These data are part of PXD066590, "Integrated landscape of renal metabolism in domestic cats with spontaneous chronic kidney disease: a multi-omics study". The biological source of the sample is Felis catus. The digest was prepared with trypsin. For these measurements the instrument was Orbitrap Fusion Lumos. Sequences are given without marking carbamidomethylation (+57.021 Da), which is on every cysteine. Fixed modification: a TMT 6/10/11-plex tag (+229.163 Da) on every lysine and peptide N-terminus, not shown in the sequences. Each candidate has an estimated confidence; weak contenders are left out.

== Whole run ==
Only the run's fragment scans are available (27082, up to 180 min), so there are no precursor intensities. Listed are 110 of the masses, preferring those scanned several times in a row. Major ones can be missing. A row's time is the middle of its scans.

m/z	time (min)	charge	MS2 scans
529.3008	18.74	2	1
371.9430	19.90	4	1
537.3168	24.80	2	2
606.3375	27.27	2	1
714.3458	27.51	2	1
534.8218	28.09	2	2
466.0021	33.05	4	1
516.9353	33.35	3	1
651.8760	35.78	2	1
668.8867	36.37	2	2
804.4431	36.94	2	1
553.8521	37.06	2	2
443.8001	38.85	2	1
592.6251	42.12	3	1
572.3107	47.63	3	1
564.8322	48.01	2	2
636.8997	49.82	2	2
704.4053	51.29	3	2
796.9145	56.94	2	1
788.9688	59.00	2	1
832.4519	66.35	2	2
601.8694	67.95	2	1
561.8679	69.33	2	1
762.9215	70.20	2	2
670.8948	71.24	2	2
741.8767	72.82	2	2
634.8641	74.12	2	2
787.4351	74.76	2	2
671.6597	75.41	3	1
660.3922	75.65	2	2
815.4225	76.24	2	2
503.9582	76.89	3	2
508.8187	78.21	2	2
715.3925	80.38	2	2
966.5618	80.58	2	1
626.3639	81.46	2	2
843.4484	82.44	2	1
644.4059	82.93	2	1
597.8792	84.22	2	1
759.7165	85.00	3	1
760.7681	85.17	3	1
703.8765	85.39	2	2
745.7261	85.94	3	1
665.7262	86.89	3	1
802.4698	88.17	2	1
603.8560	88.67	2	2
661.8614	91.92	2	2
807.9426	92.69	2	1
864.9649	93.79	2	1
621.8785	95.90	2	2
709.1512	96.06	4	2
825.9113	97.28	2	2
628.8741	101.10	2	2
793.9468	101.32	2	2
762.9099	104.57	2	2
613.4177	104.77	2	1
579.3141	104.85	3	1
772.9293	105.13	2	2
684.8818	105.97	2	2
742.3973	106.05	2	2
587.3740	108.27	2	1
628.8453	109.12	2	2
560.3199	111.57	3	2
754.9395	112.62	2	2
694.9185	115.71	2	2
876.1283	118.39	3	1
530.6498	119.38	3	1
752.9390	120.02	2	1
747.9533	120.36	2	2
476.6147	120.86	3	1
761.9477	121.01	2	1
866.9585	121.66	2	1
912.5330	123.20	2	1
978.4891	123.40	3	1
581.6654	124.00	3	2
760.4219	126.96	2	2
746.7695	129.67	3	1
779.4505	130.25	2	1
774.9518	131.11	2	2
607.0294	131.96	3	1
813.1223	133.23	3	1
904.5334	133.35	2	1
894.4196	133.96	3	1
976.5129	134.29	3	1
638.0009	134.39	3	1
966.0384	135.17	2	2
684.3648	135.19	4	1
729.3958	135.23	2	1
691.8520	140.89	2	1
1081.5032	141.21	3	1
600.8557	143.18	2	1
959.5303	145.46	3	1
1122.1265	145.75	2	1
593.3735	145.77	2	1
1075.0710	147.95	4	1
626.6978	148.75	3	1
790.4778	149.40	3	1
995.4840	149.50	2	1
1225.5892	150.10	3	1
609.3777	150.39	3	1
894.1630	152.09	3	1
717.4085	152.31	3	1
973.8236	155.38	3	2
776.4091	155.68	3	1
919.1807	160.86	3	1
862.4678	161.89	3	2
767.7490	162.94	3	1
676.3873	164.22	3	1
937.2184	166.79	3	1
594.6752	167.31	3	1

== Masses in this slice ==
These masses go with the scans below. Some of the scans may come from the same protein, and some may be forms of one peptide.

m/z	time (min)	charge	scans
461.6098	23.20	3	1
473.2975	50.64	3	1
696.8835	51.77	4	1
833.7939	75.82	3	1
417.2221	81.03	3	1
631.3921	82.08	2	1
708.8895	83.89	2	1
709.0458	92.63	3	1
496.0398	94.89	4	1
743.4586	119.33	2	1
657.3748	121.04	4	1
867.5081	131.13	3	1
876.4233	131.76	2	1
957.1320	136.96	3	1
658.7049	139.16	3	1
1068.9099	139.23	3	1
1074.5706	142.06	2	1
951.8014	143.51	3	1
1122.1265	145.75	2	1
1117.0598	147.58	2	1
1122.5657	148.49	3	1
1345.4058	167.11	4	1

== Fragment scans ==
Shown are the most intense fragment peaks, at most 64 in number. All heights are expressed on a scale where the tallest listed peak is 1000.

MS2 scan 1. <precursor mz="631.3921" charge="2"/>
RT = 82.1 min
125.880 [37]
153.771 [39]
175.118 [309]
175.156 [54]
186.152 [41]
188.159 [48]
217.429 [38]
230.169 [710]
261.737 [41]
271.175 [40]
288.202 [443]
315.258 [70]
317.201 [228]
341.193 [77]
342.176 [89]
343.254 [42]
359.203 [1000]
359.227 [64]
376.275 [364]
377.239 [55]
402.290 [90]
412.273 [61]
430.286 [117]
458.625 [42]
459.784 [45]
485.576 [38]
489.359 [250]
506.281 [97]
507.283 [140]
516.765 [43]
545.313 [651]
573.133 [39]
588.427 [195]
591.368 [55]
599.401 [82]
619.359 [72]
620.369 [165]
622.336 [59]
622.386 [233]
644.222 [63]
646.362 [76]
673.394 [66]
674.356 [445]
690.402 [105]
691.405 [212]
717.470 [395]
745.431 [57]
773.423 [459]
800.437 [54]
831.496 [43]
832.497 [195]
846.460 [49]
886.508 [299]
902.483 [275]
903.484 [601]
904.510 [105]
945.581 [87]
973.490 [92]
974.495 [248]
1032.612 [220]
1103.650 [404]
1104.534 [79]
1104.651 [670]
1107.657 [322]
Fragment ions: tag ion at 230.169; b1 at 317.201; y1 at 376.275; a2 at 402.290; b2-H2O at 412.273; b2 at 430.286; y2 at 489.359; b3 at 545.313; y3 at 588.427; parent-H2O²⁺ at 622.386; a4 at 646.362; b4 at 674.356; y4 at 717.470; a5 at 745.431; b5 at 773.423; y5 at 832.497; b6 at 886.508; y6 at 945.581
Sequence: SLDEVIK
Confidence: 99%

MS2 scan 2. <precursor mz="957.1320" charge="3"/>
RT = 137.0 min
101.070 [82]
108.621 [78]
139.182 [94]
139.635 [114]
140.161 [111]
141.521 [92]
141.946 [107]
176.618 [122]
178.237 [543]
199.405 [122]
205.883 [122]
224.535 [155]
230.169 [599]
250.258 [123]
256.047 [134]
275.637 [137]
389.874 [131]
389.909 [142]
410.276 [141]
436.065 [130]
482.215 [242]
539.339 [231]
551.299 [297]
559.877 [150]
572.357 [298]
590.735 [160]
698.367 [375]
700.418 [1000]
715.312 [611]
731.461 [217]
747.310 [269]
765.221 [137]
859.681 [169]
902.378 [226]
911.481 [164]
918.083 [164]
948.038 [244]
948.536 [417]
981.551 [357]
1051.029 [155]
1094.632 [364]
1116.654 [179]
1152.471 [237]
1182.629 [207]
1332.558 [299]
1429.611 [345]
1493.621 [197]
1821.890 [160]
Fragment ions: imm. Q at 101.070; tag ion at 230.169; y3 at 482.215; b3 at 572.357; b4 at 700.418; y12-CH4SO²⁺ at 715.312; y12²⁺ at 747.310; y7 at 902.378; b7 at 981.551; b8 at 1094.632; y9 at 1152.471; y11-CH4SO at 1332.558; y12-CH4SO at 1429.611; y12 at 1493.621
Sequence: LQTQPPSLPGQPPM[+15.9949]YSGTFDCFR
Confidence: 90%

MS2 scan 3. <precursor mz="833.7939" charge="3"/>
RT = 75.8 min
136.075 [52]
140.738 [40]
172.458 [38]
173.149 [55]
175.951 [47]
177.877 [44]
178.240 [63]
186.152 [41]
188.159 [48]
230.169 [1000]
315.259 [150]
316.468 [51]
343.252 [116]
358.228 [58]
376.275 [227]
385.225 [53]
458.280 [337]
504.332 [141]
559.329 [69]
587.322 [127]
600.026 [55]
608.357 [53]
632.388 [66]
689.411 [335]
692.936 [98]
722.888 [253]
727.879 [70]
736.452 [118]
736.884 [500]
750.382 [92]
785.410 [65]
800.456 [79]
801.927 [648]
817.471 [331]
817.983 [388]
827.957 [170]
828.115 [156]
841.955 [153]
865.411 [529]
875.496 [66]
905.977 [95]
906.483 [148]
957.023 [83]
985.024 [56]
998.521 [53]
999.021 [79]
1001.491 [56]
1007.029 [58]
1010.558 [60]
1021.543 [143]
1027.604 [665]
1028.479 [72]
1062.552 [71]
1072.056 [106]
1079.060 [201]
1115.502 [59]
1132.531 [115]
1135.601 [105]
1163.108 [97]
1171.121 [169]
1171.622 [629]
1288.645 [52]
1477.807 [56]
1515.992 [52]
Fragment ions: imm. Y at 136.075; tag ion at 230.169; a1 at 315.259; b1 at 343.252; y1 at 376.275; b2 at 458.280; y2 at 504.332; a3 at 559.329; b3 at 587.322; int(YSK) at 608.357; y3 at 632.388; y4 at 689.411; y8²⁺ at 692.936; b8-H2O²⁺ at 727.879; y9²⁺ at 736.452; b8²⁺ at 736.884; b4 at 750.382; b9²⁺ at 785.410; y5 at 817.471; y10²⁺ at 817.983; parent-NH3³⁺ at 828.115; b10²⁺ at 841.955; b5 at 865.411; y11²⁺ at 875.496; b11²⁺ at 905.977; b11²⁺ M+1 at 906.483; y12²⁺ at 957.023; b13²⁺ at 998.521; b13²⁺ M+1 at 999.021; y13²⁺ at 1021.543; y7 at 1027.604; b6 at 1028.479; b14²⁺ at 1062.552; y14²⁺ at 1079.060; b7 at 1115.502
Sequence: IDEYDYSKPIQGQQK
Confidence: 99%

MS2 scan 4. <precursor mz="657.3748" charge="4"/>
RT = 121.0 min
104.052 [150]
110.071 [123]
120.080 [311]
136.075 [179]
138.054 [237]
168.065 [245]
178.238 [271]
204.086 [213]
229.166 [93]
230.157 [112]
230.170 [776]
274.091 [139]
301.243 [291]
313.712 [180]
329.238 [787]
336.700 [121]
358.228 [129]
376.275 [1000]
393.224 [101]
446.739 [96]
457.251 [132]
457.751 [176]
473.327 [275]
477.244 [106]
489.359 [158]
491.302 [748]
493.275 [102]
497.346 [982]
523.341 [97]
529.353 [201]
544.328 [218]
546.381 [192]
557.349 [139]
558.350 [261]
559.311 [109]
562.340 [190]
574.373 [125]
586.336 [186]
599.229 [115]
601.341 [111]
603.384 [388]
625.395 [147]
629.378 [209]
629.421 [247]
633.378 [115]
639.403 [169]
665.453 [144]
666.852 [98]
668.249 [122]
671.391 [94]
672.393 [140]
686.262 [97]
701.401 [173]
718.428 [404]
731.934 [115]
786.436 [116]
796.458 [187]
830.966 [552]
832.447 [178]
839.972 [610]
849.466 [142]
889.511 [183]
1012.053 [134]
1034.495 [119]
Fragment ions: imm. M at 104.052; tag ion at 230.170; a1 at 301.243; b1 at 329.238; y1 at 376.275; y2 at 491.302; b5²⁺ at 497.346; b3 at 523.341; int(PN[+0.9840]AGEE) at 599.229; b7²⁺ at 603.384; int(PPIK) at 665.453; y4-NH3 at 701.401; y4 at 718.428; b10²⁺ at 731.934; b11²⁺ at 796.458; b12-H2O²⁺ at 830.966; y5-NH3 at 832.447; b12²⁺ at 839.972; y5 at 849.466; b13²⁺ at 889.511; b15²⁺ at 1012.053
Sequence: VPPIKPN[+0.9840]AGEESVMNLDK
Confidence: 98%

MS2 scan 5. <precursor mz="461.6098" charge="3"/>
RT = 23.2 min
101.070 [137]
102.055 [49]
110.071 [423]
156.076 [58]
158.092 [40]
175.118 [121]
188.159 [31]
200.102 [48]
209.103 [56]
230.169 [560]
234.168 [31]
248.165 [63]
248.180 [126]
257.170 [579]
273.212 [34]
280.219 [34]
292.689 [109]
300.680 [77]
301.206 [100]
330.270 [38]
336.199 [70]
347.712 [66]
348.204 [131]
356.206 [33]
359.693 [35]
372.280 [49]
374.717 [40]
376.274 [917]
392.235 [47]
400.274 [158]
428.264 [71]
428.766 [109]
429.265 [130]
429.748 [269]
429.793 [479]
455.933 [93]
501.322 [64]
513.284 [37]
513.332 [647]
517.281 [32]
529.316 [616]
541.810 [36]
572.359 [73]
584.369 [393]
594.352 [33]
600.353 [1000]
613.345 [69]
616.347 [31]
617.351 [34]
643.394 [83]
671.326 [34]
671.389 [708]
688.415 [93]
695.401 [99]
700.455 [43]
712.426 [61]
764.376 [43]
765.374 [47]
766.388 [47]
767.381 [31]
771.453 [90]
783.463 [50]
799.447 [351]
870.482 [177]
Fragment ions: imm. Q at 101.070; imm. E at 102.055; imm. H at 110.071; int(AQ) at 200.102; int(AH) at 209.103; tag ion at 230.169; y2²⁺ at 257.170; a1 at 273.212; y3²⁺ at 292.689; b1 at 301.206; y4-NH3²⁺ at 348.204; a2 at 372.280; y1 at 376.274; y5²⁺ at 392.235; b2 at 400.274; parent-NH3³⁺ at 455.933; a3 at 501.322; y2 at 513.332; b3 at 529.316; y8²⁺ at 541.810; a4 at 572.359; y3 at 584.369; b4 at 600.353; a5 at 643.394; b5 at 671.389; y4-NH3 at 695.401; y4 at 712.426; a6 at 771.453; y5 at 783.463; b6 at 799.447; b7 at 870.482
Sequence: AVEAAQAHK
Confidence: 99%

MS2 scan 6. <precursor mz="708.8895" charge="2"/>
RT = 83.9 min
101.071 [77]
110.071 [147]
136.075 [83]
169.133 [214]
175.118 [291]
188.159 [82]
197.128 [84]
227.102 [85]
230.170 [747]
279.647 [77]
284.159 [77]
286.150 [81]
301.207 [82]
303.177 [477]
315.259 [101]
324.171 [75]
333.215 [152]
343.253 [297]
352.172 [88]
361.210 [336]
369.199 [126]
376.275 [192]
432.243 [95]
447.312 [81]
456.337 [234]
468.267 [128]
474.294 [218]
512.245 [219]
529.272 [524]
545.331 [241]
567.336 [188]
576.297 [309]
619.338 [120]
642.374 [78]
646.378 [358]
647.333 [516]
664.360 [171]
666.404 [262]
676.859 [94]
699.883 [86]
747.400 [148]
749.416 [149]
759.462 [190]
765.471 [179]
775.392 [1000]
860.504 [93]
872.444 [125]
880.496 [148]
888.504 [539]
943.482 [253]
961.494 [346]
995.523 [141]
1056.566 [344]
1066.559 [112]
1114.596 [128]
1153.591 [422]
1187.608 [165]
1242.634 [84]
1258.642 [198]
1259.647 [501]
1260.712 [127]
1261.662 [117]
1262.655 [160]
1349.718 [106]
Fragment ions: imm. Q at 101.071; y1 at 175.118; tag ion at 230.170; y2-NH3 at 286.150; y2 at 303.177; a1 at 333.215; b1 at 361.210; b2 at 474.294; y4-NH3 at 512.245; y4 at 529.272; b3 at 545.331; b4 at 646.378; parent-H2O²⁺ at 699.883; b5 at 759.462; a6 at 860.504; y7 at 872.444; b6 at 888.504; y8 at 943.482; y9 at 1056.566; b8 at 1114.596
Sequence: MLATLEPEQR
Confidence: 99%

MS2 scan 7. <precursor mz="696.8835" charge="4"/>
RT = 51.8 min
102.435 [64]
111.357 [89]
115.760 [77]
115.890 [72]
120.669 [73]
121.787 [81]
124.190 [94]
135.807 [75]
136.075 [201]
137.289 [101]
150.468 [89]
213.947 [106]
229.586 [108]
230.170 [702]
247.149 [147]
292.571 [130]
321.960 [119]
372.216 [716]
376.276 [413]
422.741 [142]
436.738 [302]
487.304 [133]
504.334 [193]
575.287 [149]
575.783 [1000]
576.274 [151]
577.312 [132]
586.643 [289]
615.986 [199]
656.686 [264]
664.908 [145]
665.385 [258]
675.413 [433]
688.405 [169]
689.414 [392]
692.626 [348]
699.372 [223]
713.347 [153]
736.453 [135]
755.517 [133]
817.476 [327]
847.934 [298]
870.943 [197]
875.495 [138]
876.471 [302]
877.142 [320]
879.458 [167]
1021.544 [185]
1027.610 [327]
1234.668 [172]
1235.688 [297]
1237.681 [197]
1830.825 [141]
Relative to scan 3, this peptide measures about 285.15 Da heavier. The peaks in common include scan 3's y1, y2, y4, y5, y7, y9²⁺, y11²⁺ and y13²⁺. Shifted by that mass, divided by the ion's charge: that scan's b8²⁺ to 879.458 (b10²⁺ here).
Fragment ions: imm. Y at 136.075; tag ion at 230.170; b4²⁺ at 372.216; y1 at 376.276; b5²⁺ at 436.738; y2-NH3 at 487.304; y2 at 504.334; b7²⁺ at 575.783; b10³⁺ at 586.643; b12³⁺ at 656.686; y4 at 689.414; parent-NH3⁴⁺ at 692.626; b13³⁺ at 699.372; y9²⁺ at 736.453; y5 at 817.476; b10-NH3²⁺ at 870.943; y11²⁺ at 875.495; b10²⁺ at 879.458; y13²⁺ at 1021.544; y7 at 1027.610
Sequence: ERIDEYDYSKPIQGQQK
Confidence: 99%

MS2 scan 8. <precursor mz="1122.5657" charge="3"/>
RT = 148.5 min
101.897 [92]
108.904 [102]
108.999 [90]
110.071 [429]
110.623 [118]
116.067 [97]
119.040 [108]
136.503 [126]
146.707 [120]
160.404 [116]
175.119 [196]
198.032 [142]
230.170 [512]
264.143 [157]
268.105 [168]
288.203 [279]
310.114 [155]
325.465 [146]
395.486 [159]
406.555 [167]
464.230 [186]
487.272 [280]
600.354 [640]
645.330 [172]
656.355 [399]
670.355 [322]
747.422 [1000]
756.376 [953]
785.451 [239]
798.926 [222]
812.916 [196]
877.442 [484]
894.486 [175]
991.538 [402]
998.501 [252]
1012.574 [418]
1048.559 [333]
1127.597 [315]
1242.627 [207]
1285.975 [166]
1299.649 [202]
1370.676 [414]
Fragment ions: imm. H at 110.071; y1 at 175.119; tag ion at 230.170; y2 at 288.203; int(HGD) at 310.114; b2 at 487.272; b3 at 600.354; b10²⁺ at 670.355; b4 at 747.422; b12²⁺ at 756.376; y7 at 785.451; b13²⁺ at 812.916; b14²⁺ at 877.442; b6 at 991.538; b16²⁺ at 998.501; y9 at 1012.574; b7 at 1048.559; y10 at 1127.597; y11 at 1242.627; y12 at 1299.649; y13 at 1370.676
Sequence: QELFPFGPGHGDLELEAGDDQVSPALELR
Confidence: 99%

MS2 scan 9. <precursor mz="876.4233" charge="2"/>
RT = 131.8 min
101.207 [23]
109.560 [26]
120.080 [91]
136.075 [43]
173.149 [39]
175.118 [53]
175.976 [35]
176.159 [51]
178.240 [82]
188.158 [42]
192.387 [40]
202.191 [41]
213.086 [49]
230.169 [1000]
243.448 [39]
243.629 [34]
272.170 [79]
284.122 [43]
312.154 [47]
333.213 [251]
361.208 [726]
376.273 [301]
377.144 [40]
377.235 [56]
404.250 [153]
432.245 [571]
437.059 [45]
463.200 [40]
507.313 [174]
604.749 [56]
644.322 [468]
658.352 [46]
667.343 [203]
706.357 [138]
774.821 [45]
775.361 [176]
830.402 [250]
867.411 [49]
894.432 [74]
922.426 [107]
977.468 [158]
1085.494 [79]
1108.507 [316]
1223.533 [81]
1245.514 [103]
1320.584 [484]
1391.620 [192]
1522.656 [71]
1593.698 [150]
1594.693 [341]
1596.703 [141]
Fragment ions: imm. F at 120.080; imm. Y at 136.075; int(PD) at 213.086; tag ion at 230.169; int(APD) at 284.122; a1 at 333.213; b1 at 361.208; y1 at 376.273; a2 at 404.250; b2 at 432.245; y2 at 507.313; b4 at 644.322; y3 at 667.343; b5 at 775.361; y4 at 830.402; parent-H2O²⁺ at 867.411; a6 at 894.432; b6 at 922.426; y5 at 977.468; b7 at 1085.494; y6 at 1108.507; y7 at 1223.533; b8 at 1245.514; y8 at 1320.584; y9 at 1391.620
Sequence: MAPDMFYCMK
Confidence: 99%

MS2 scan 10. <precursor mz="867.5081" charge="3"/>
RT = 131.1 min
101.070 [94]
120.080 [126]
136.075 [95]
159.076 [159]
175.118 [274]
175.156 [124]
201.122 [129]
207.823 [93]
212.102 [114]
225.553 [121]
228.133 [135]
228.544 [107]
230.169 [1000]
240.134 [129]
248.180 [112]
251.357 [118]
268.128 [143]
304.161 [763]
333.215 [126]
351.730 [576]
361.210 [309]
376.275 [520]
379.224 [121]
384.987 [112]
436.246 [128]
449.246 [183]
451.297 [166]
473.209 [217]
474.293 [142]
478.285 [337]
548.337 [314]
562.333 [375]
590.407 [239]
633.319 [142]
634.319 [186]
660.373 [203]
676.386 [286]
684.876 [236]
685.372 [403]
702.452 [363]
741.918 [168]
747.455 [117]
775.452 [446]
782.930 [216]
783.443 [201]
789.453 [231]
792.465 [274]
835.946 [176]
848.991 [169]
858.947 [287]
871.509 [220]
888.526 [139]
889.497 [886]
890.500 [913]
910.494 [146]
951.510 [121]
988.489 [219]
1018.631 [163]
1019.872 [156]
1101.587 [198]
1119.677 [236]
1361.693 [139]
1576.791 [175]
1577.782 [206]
Fragment ions: int(GGL) at 228.133; tag ion at 230.169; b2²⁺ at 351.730; y1 at 376.275; b7²⁺ at 562.333; y3 at 590.407; b9²⁺ at 684.876; b2 at 702.452; b11-H2O²⁺ at 782.930; y5 at 792.465; y6-NH3 at 888.526; y7 at 1018.631; y8 at 1119.677
Sequence: KN[+0.9840]GGLGHMNITLLSDLTK
Confidence: 80%
Next best: another sequence or form, 20%

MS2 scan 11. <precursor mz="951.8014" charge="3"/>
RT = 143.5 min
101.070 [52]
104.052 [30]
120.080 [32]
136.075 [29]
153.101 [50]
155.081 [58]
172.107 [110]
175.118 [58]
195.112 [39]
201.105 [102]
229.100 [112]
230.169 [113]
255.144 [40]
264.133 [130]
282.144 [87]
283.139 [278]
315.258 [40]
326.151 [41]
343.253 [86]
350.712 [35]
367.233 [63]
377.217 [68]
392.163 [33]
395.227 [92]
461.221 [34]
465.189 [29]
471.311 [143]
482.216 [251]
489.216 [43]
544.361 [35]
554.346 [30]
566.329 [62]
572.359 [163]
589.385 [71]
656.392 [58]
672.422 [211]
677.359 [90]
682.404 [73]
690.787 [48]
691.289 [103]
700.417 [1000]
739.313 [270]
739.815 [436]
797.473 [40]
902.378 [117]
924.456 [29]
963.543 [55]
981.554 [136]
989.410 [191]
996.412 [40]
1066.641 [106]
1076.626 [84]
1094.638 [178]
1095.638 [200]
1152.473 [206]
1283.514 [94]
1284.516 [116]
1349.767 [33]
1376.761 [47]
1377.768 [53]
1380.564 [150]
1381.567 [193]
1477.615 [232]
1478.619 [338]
Compared with scan 2, the neutral mass is about 15.99 Da lighter. The peaks in common include that scan's b3, b4, b7, b8, y3, y7 and y9. Shifted by that mass, divided by the ion's charge: that scan's y12 to 1477.615, y12²⁺ to 739.313.
Fragment ions: imm. Q at 101.070; imm. M at 104.052; imm. F at 120.080; imm. Y at 136.075; int(PG) at 155.081; y1 at 175.118; int(PP) at 195.112; int(PM-CO) at 201.105; int(PM) at 229.100; tag ion at 230.169; int(PPS-H2O) at 264.133; int(PPS) at 282.144; int(PGQ) at 283.139; a1 at 315.258; int(PPM) at 326.151; b1 at 343.253; int(PMY) at 392.163; int(PPSL) at 395.227; y3-NH3 at 465.189; b2 at 471.311; y3 at 482.216; int(PPMY) at 489.216; a3 at 544.361; b3-H2O at 554.346; b3 at 572.359; a4 at 672.422; b4-H2O at 682.404; y11²⁺ at 690.787; b4 at 700.417; y12²⁺ at 739.313; y12²⁺ M+1 at 739.815; b5 at 797.473; y7 at 902.378; b7-H2O at 963.543; b7 at 981.554; y8 at 989.410; a8 at 1066.641; b8-H2O at 1076.626; b8 at 1094.638; b8 M+1 at 1095.638; y9 at 1152.473; y10 at 1283.514; y10 M+1 at 1284.516; b11 at 1376.761; b11 M+1 at 1377.768; y11 at 1380.564; y11 M+1 at 1381.567; y12 at 1477.615; y12 M+1 at 1478.619
Sequence: LQTQPPSLPGQPPMYSGTFDCFR
Confidence: 99%

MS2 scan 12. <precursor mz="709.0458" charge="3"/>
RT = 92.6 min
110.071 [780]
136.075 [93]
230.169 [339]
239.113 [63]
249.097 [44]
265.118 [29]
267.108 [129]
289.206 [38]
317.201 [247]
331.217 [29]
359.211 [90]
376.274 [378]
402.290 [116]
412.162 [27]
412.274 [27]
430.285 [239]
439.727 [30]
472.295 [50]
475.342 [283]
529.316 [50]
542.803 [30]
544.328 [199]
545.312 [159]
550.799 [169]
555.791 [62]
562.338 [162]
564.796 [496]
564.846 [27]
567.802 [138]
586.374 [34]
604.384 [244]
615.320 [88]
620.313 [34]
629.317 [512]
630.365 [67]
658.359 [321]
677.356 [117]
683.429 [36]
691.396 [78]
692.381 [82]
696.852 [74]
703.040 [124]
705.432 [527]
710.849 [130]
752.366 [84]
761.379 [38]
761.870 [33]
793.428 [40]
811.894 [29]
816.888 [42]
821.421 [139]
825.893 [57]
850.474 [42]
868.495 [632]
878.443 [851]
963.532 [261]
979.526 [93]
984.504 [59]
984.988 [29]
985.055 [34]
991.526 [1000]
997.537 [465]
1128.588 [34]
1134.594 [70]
Fragment ions: imm. H at 110.071; imm. Y at 136.075; tag ion at 230.169; int(HE-CO) at 239.113; int(HE-H2O) at 249.097; int(YT) at 265.118; int(HE) at 267.108; a1 at 331.217; b1 at 359.211; y1 at 376.274; b2 at 472.295; y2 at 475.342; b3 at 529.316; b8-H2O²⁺ at 555.791; b8²⁺ at 564.796; y7²⁺ at 567.802; y3-H2O at 586.374; y3 at 604.384; b9-H2O²⁺ at 620.313; b9²⁺ at 629.317; a4 at 630.365; b4 at 658.359; parent-H2O³⁺ at 703.040; y4 at 705.432; b10²⁺ at 710.849; b11-H2O²⁺ at 752.366; b11²⁺ at 761.379; a5 at 793.428; b12-H2O²⁺ at 816.888; b5 at 821.421; b12²⁺ at 825.893; y5 at 868.495; b6 at 878.443; a7 at 963.532; y6-H2O at 979.526; b7 at 991.526; y6 at 997.537; b8 at 1128.588; y7 at 1134.594
Sequence: ELGEYGLHEYTEVK
Confidence: 99%

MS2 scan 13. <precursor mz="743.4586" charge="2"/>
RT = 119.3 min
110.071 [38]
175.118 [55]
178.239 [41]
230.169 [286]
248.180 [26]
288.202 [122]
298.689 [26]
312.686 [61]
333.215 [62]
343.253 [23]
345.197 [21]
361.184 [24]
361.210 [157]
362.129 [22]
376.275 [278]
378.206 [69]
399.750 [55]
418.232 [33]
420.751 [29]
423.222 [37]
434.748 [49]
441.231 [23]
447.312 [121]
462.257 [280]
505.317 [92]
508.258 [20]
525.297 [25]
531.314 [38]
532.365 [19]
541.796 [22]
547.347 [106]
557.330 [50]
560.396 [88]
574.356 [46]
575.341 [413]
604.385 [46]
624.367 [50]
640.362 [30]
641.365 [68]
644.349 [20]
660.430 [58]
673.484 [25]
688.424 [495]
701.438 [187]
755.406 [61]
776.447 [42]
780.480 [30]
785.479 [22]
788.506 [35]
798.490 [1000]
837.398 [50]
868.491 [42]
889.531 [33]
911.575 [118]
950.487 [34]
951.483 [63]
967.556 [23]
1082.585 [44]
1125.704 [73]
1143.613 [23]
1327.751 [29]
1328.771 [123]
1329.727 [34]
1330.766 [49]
Fragment ions: tag ion at 230.169; a1 at 333.215; b1 at 361.210; y1 at 376.275; y5²⁺ at 399.750; int(PPVE) at 423.222; b2 at 462.257; y2 at 505.317; a3 at 547.347; b3-H2O at 557.330; b3 at 575.341; y3 at 604.385; a4 at 660.430; b4 at 688.424; y4 at 701.438; y5-H2O at 780.480; b5 at 785.479; y5 at 798.490; y6 at 911.575; y8 at 1125.704
Sequence: MTILPPVEK
Confidence: 99%

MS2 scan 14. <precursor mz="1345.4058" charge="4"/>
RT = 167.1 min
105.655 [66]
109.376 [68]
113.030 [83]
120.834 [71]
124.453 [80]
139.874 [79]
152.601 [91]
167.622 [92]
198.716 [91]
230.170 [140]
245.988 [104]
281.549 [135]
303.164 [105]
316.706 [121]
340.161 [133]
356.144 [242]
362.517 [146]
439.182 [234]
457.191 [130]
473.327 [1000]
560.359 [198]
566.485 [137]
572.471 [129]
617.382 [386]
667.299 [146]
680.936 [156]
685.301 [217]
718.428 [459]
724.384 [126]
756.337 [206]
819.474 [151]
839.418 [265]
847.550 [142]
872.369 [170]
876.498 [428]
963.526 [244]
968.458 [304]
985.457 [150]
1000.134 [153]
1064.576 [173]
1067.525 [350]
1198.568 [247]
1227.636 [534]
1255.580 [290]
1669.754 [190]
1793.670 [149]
Fragment ions: none made
Sequence: unassigned

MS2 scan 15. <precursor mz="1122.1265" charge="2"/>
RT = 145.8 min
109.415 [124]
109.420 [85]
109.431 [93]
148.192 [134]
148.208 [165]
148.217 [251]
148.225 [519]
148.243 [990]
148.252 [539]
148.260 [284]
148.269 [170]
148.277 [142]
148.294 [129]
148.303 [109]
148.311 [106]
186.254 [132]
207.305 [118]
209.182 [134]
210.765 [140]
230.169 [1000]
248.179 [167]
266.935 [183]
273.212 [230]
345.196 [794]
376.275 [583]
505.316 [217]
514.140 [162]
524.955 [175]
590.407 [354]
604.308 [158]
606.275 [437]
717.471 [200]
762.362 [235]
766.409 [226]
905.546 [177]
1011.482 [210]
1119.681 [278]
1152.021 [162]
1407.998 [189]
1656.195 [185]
Fragment ions: tag ion at 230.169; b1 at 345.196; y1 at 376.275; y3 at 590.407; b10-H2O²⁺ at 604.308; b6 at 766.409; y6 at 905.546; b8 at 1011.482; y8 at 1119.681
Sequence: N[+0.9840]GGLGHMNITLLSDLTK
Confidence: 85%
Next best: another sequence or form, 15%

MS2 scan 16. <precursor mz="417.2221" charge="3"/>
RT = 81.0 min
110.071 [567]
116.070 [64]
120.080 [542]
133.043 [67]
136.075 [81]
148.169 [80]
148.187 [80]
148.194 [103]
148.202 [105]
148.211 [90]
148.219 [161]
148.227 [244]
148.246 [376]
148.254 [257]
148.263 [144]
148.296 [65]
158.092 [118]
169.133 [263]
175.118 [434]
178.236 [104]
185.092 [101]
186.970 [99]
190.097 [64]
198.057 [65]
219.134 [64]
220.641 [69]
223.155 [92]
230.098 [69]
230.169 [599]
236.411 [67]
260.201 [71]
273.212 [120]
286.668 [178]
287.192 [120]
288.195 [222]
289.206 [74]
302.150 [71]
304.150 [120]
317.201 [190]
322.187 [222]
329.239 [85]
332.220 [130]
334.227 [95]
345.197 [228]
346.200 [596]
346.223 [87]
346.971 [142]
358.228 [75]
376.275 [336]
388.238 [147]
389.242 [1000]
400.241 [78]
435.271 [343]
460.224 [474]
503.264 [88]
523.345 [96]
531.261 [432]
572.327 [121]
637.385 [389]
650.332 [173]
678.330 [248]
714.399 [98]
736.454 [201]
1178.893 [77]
Fragment ions: imm. H at 110.071; imm. F at 120.080; y1-NH3 at 158.092; y1 at 175.118; tag ion at 230.169; y4²⁺ at 286.668; a1 at 317.201; y2 at 322.187; b1 at 345.197; y3 at 435.271; b2 at 460.224; a3 at 503.264; b3 at 531.261; y4 at 572.327; a4 at 650.332; b4 at 678.330
Sequence: DDAFHIFR
Confidence: 99%

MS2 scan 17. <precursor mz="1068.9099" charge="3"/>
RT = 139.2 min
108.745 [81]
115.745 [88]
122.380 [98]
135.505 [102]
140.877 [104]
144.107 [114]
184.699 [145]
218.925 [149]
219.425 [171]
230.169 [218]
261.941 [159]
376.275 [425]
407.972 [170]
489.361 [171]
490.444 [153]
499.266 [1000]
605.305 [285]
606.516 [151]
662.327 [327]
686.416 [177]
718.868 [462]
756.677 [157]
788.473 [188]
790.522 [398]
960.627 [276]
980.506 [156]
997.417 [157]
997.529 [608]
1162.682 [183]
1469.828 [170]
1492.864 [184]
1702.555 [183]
Fragment ions: tag ion at 230.169; y1 at 376.275; y2 at 489.361; b8²⁺ at 499.266; b10²⁺ at 605.305; b11²⁺ at 662.327; b12²⁺ at 718.868; y5 at 790.522; y7 at 960.627; b8-NH3 at 980.506; b8 at 997.529; y9 at 1162.682
Sequence: RDGGVPADPDNIYLTTGASDGISTILK
Confidence: 90%

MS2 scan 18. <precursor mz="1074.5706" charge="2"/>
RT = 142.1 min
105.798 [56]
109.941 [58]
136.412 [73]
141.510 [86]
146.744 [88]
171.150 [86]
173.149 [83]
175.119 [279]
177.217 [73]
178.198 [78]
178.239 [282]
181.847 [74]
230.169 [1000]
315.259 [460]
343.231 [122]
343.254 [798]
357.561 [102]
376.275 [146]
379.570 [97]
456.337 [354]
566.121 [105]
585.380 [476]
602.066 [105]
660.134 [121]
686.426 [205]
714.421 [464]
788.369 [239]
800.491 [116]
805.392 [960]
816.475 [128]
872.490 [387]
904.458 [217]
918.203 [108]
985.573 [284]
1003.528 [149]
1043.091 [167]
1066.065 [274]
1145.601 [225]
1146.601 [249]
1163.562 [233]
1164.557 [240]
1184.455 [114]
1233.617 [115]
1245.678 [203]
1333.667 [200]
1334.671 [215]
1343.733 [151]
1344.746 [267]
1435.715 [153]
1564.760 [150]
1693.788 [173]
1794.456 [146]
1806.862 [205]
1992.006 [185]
Fragment ions: y1 at 175.119; tag ion at 230.169; a1 at 315.259; b1 at 343.254; b2 at 456.337; b3 at 585.380; a4 at 686.426; b4 at 714.421; y8-NH3 at 788.369; y8 at 805.392; b6 at 872.490; y9 at 904.458; b7 at 985.573; y10 at 1003.528; b8 at 1145.601; b8 M+1 at 1146.601; y11 at 1163.562; y11 M+1 at 1164.557; y13 at 1333.667; y13 M+1 at 1334.671; b10 at 1343.733
Sequence: LLEETGICVVPGSGFGQR
Confidence: 99%

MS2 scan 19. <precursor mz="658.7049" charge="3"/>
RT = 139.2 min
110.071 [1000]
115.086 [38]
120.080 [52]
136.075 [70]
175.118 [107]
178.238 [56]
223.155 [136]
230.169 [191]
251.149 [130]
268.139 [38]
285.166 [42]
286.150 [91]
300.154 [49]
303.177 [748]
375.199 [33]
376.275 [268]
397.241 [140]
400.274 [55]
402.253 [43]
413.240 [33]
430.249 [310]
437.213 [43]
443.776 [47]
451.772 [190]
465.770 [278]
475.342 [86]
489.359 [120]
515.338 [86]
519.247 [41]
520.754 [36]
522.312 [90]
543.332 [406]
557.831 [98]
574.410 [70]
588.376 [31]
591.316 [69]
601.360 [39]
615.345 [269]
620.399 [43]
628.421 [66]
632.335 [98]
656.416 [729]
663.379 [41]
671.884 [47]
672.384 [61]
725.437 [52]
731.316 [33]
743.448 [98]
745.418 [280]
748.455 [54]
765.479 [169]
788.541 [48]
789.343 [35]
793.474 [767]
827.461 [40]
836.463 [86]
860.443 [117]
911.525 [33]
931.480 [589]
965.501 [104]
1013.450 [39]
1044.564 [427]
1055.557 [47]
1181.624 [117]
Fragment ions: imm. H at 110.071; y1 at 175.118; int(IH-CO) at 223.155; tag ion at 230.169; int(IH) at 251.149; y2-H2O at 285.166; y2-NH3 at 286.150; int(LAD) at 300.154; y2 at 303.177; b5²⁺ at 397.241; a2 at 402.253; int(LADL) at 413.240; b2 at 430.249; int(HLAD) at 437.213; b6²⁺ at 465.770; a3 at 515.338; y4 at 519.247; b7²⁺ at 522.312; b3 at 543.332; b8²⁺ at 557.831; y10²⁺ at 591.316; b9²⁺ at 615.345; a4 at 628.421; y5 at 632.335; b4 at 656.416; b10²⁺ at 671.884; b10²⁺ M+1 at 672.384; y6 at 745.418; a5 at 765.479; b5 at 793.474; b13-H2O²⁺ at 827.461; b13²⁺ at 836.463; y7 at 860.443; y8 at 931.480; y9 at 1044.564; y10 at 1181.624
Sequence: AEIIHHLADLLTDQR
Confidence: 99%

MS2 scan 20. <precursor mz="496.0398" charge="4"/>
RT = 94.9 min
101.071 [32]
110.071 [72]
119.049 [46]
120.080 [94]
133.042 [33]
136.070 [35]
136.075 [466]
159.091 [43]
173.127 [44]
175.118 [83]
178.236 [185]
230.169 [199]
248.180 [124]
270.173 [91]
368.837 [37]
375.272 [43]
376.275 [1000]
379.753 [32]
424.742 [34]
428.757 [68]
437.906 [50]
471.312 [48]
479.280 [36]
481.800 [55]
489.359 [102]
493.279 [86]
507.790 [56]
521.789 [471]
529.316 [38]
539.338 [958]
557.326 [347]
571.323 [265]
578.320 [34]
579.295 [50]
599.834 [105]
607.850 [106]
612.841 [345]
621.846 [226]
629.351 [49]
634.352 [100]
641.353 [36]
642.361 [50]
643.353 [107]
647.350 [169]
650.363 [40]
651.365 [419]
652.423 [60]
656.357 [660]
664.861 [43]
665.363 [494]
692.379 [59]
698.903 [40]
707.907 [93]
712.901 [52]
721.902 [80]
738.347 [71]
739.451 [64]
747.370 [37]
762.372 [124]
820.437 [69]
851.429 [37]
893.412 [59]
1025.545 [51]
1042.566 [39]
Fragment ions: imm. Y at 136.075; tag ion at 230.169; y2²⁺ at 270.173; y1 at 376.275; b5²⁺ at 428.757; b6²⁺ at 493.279; b7²⁺ at 521.789; y2 at 539.338; b8²⁺ at 571.323; b9-H2O²⁺ at 612.841; b9²⁺ at 621.846; y3 at 652.423; b10-H2O²⁺ at 656.357; b10²⁺ at 665.363; b11-H2O²⁺ at 712.901; b11²⁺ at 721.902; y4 at 739.451; b7-NH3 at 1025.545; b7 at 1042.566
Sequence: ELIRDEGVTSLYK
Confidence: 99%

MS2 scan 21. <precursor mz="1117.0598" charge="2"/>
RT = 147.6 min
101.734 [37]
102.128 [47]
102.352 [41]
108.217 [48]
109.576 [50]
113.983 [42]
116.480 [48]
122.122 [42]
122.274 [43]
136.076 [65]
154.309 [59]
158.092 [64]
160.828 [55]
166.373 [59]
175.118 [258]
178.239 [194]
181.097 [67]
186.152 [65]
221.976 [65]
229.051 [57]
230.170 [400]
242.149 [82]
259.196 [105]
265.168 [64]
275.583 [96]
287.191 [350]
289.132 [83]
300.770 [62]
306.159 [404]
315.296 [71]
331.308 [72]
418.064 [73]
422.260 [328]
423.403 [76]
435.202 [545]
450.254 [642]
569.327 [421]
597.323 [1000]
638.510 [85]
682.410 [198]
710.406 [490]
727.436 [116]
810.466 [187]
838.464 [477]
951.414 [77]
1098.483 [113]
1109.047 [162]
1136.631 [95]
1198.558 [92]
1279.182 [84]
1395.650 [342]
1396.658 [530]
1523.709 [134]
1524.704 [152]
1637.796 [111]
Fragment ions: imm. Y at 136.076; y1-NH3 at 158.092; y1 at 175.118; tag ion at 230.170; int(IQ) at 242.149; a1 at 259.196; b1 at 287.191; y2-NH3 at 289.132; y2 at 306.159; a2 at 422.260; y3 at 435.202; b2 at 450.254; a3 at 569.327; b3 at 597.323; a4 at 682.410; b4 at 710.406; a5 at 810.466; b5 at 838.464; y8 at 951.414; y9 at 1098.483; y12 at 1395.650; y12 M+1 at 1396.658; y13 at 1523.709; y13 M+1 at 1524.704
Sequence: GYFIQPTVFSNVTDEMR
Confidence: 99%

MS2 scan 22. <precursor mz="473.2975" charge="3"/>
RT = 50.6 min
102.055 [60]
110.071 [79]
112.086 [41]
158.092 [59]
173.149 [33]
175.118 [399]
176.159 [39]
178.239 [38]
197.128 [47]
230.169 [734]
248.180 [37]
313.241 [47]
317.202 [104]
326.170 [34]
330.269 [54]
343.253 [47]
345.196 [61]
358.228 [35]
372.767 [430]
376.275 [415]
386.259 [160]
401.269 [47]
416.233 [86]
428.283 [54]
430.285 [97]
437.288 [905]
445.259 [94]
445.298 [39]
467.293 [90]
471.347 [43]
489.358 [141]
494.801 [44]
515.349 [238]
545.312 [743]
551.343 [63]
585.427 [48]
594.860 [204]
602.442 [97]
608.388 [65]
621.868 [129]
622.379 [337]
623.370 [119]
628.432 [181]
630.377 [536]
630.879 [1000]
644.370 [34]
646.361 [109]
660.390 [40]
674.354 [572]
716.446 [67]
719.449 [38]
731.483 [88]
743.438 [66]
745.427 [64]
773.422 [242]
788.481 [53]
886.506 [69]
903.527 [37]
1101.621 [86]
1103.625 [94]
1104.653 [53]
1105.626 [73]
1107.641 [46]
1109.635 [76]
Relative to scan 1, this peptide measures about 156.10 Da heavier. The peaks in common include that scan's b1, b2, b3, b4, b5 and b6.
Fragment ions: imm. E at 102.055; imm. R-NH3 at 112.086; y1-NH3 at 158.092; y1 at 175.118; tag ion at 230.169; b1 at 317.202; y4²⁺ at 372.767; y5-H2O²⁺ at 428.283; b2 at 430.285; y5²⁺ at 437.288; parent-H2O³⁺ at 467.293; int(IK) at 471.347; y6²⁺ at 494.801; y2-NH3 at 515.349; b3 at 545.312; y7²⁺ at 551.343; b7²⁺ at 622.379; y3-NH3 at 628.432; a4 at 646.361; b4 at 674.354; a5 at 745.427; b5 at 773.422; b6 at 886.506
Sequence: SLDEVIKR
Confidence: 99%

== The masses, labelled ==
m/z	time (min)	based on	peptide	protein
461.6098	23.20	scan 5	AVEAAQAHK	GPT2
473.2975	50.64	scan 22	SLDEVIKR	ALDH1A1
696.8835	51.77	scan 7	ERIDEYDYSKPIQGQQK	SDHA
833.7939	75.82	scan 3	IDEYDYSKPIQGQQK	SDHA
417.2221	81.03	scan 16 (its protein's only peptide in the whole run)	DDAFHIFR	SLC5A11 (rests on one peptide)
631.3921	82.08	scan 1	SLDEVIK	ALDH1A1
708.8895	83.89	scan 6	MLATLEPEQR	ALDH18A1
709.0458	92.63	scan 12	ELGEYGLHEYTEVK	ALDH1A1
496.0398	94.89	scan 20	ELIRDEGVTSLYK	SLC25A20
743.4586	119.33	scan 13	MTILPPVEK	GPT2
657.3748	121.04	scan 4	VPPIKPN[+0.9840]AGEESVMNLDK	SDHA
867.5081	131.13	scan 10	KN[+0.9840]GGLGHMNITLLSDLTK (uncertain)	PRDX3, if the peptide is right
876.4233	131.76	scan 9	MAPDMFYCMK	GPT2
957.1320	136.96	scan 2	LQTQPPSLPGQPPM[+15.9949]YSGTFDCFR	SLC25A20
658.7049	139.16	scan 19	AEIIHHLADLLTDQR	ALDH18A1
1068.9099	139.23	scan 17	RDGGVPADPDNIYLTTGASDGISTILK	GPT2
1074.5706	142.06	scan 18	LLEETGICVVPGSGFGQR	GPT2
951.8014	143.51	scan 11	LQTQPPSLPGQPPMYSGTFDCFR	SLC25A20
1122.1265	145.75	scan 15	N[+0.9840]GGLGHMNITLLSDLTK	PRDX3
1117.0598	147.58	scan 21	GYFIQPTVFSNVTDEMR	ALDH1A1
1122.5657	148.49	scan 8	QELFPFGPGHGDLELEAGDDQVSPALELR	NID1
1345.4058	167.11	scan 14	unknown	-

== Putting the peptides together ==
- Scans 1, 12, 21 and 22: 4 peptides of Aldehyde dehydrogenase domain-containing protein (ALDH1A1, A0ABI7Y9T4). These scans cover residues 379-395, 413-420 and 477-490 of its 501 residues.
- Scans 2, 11 and 20: 2 peptides of Solute carrier family 25 member 20 (SLC25A20, A0ABI8AT07). These scans cover residues 38-60 and 255-267 of its 301 residues.
- Scans 3, 4 and 7: 3 peptides of Succinate dehydrogenase [ubiquinone] flavoprotein subunit, mitochondrial (SDHA, A0ABI7VTC6). These scans cover residues 493-510 and 611-627 of its 676 residues.
- Scans 5, 9, 13, 17 and 18: 5 peptides of alanine transaminase (GPT2, A0ABI7W8L2). These scans cover residues 327-353, 608-644 and 652-660 of its 724 residues.
- Scans 6 and 19: 2 peptides of Delta-1-pyrroline-5-carboxylate synthase (ALDH18A1, A0ABI7WVH9). These scans cover residues 378-402 of its 797 residues.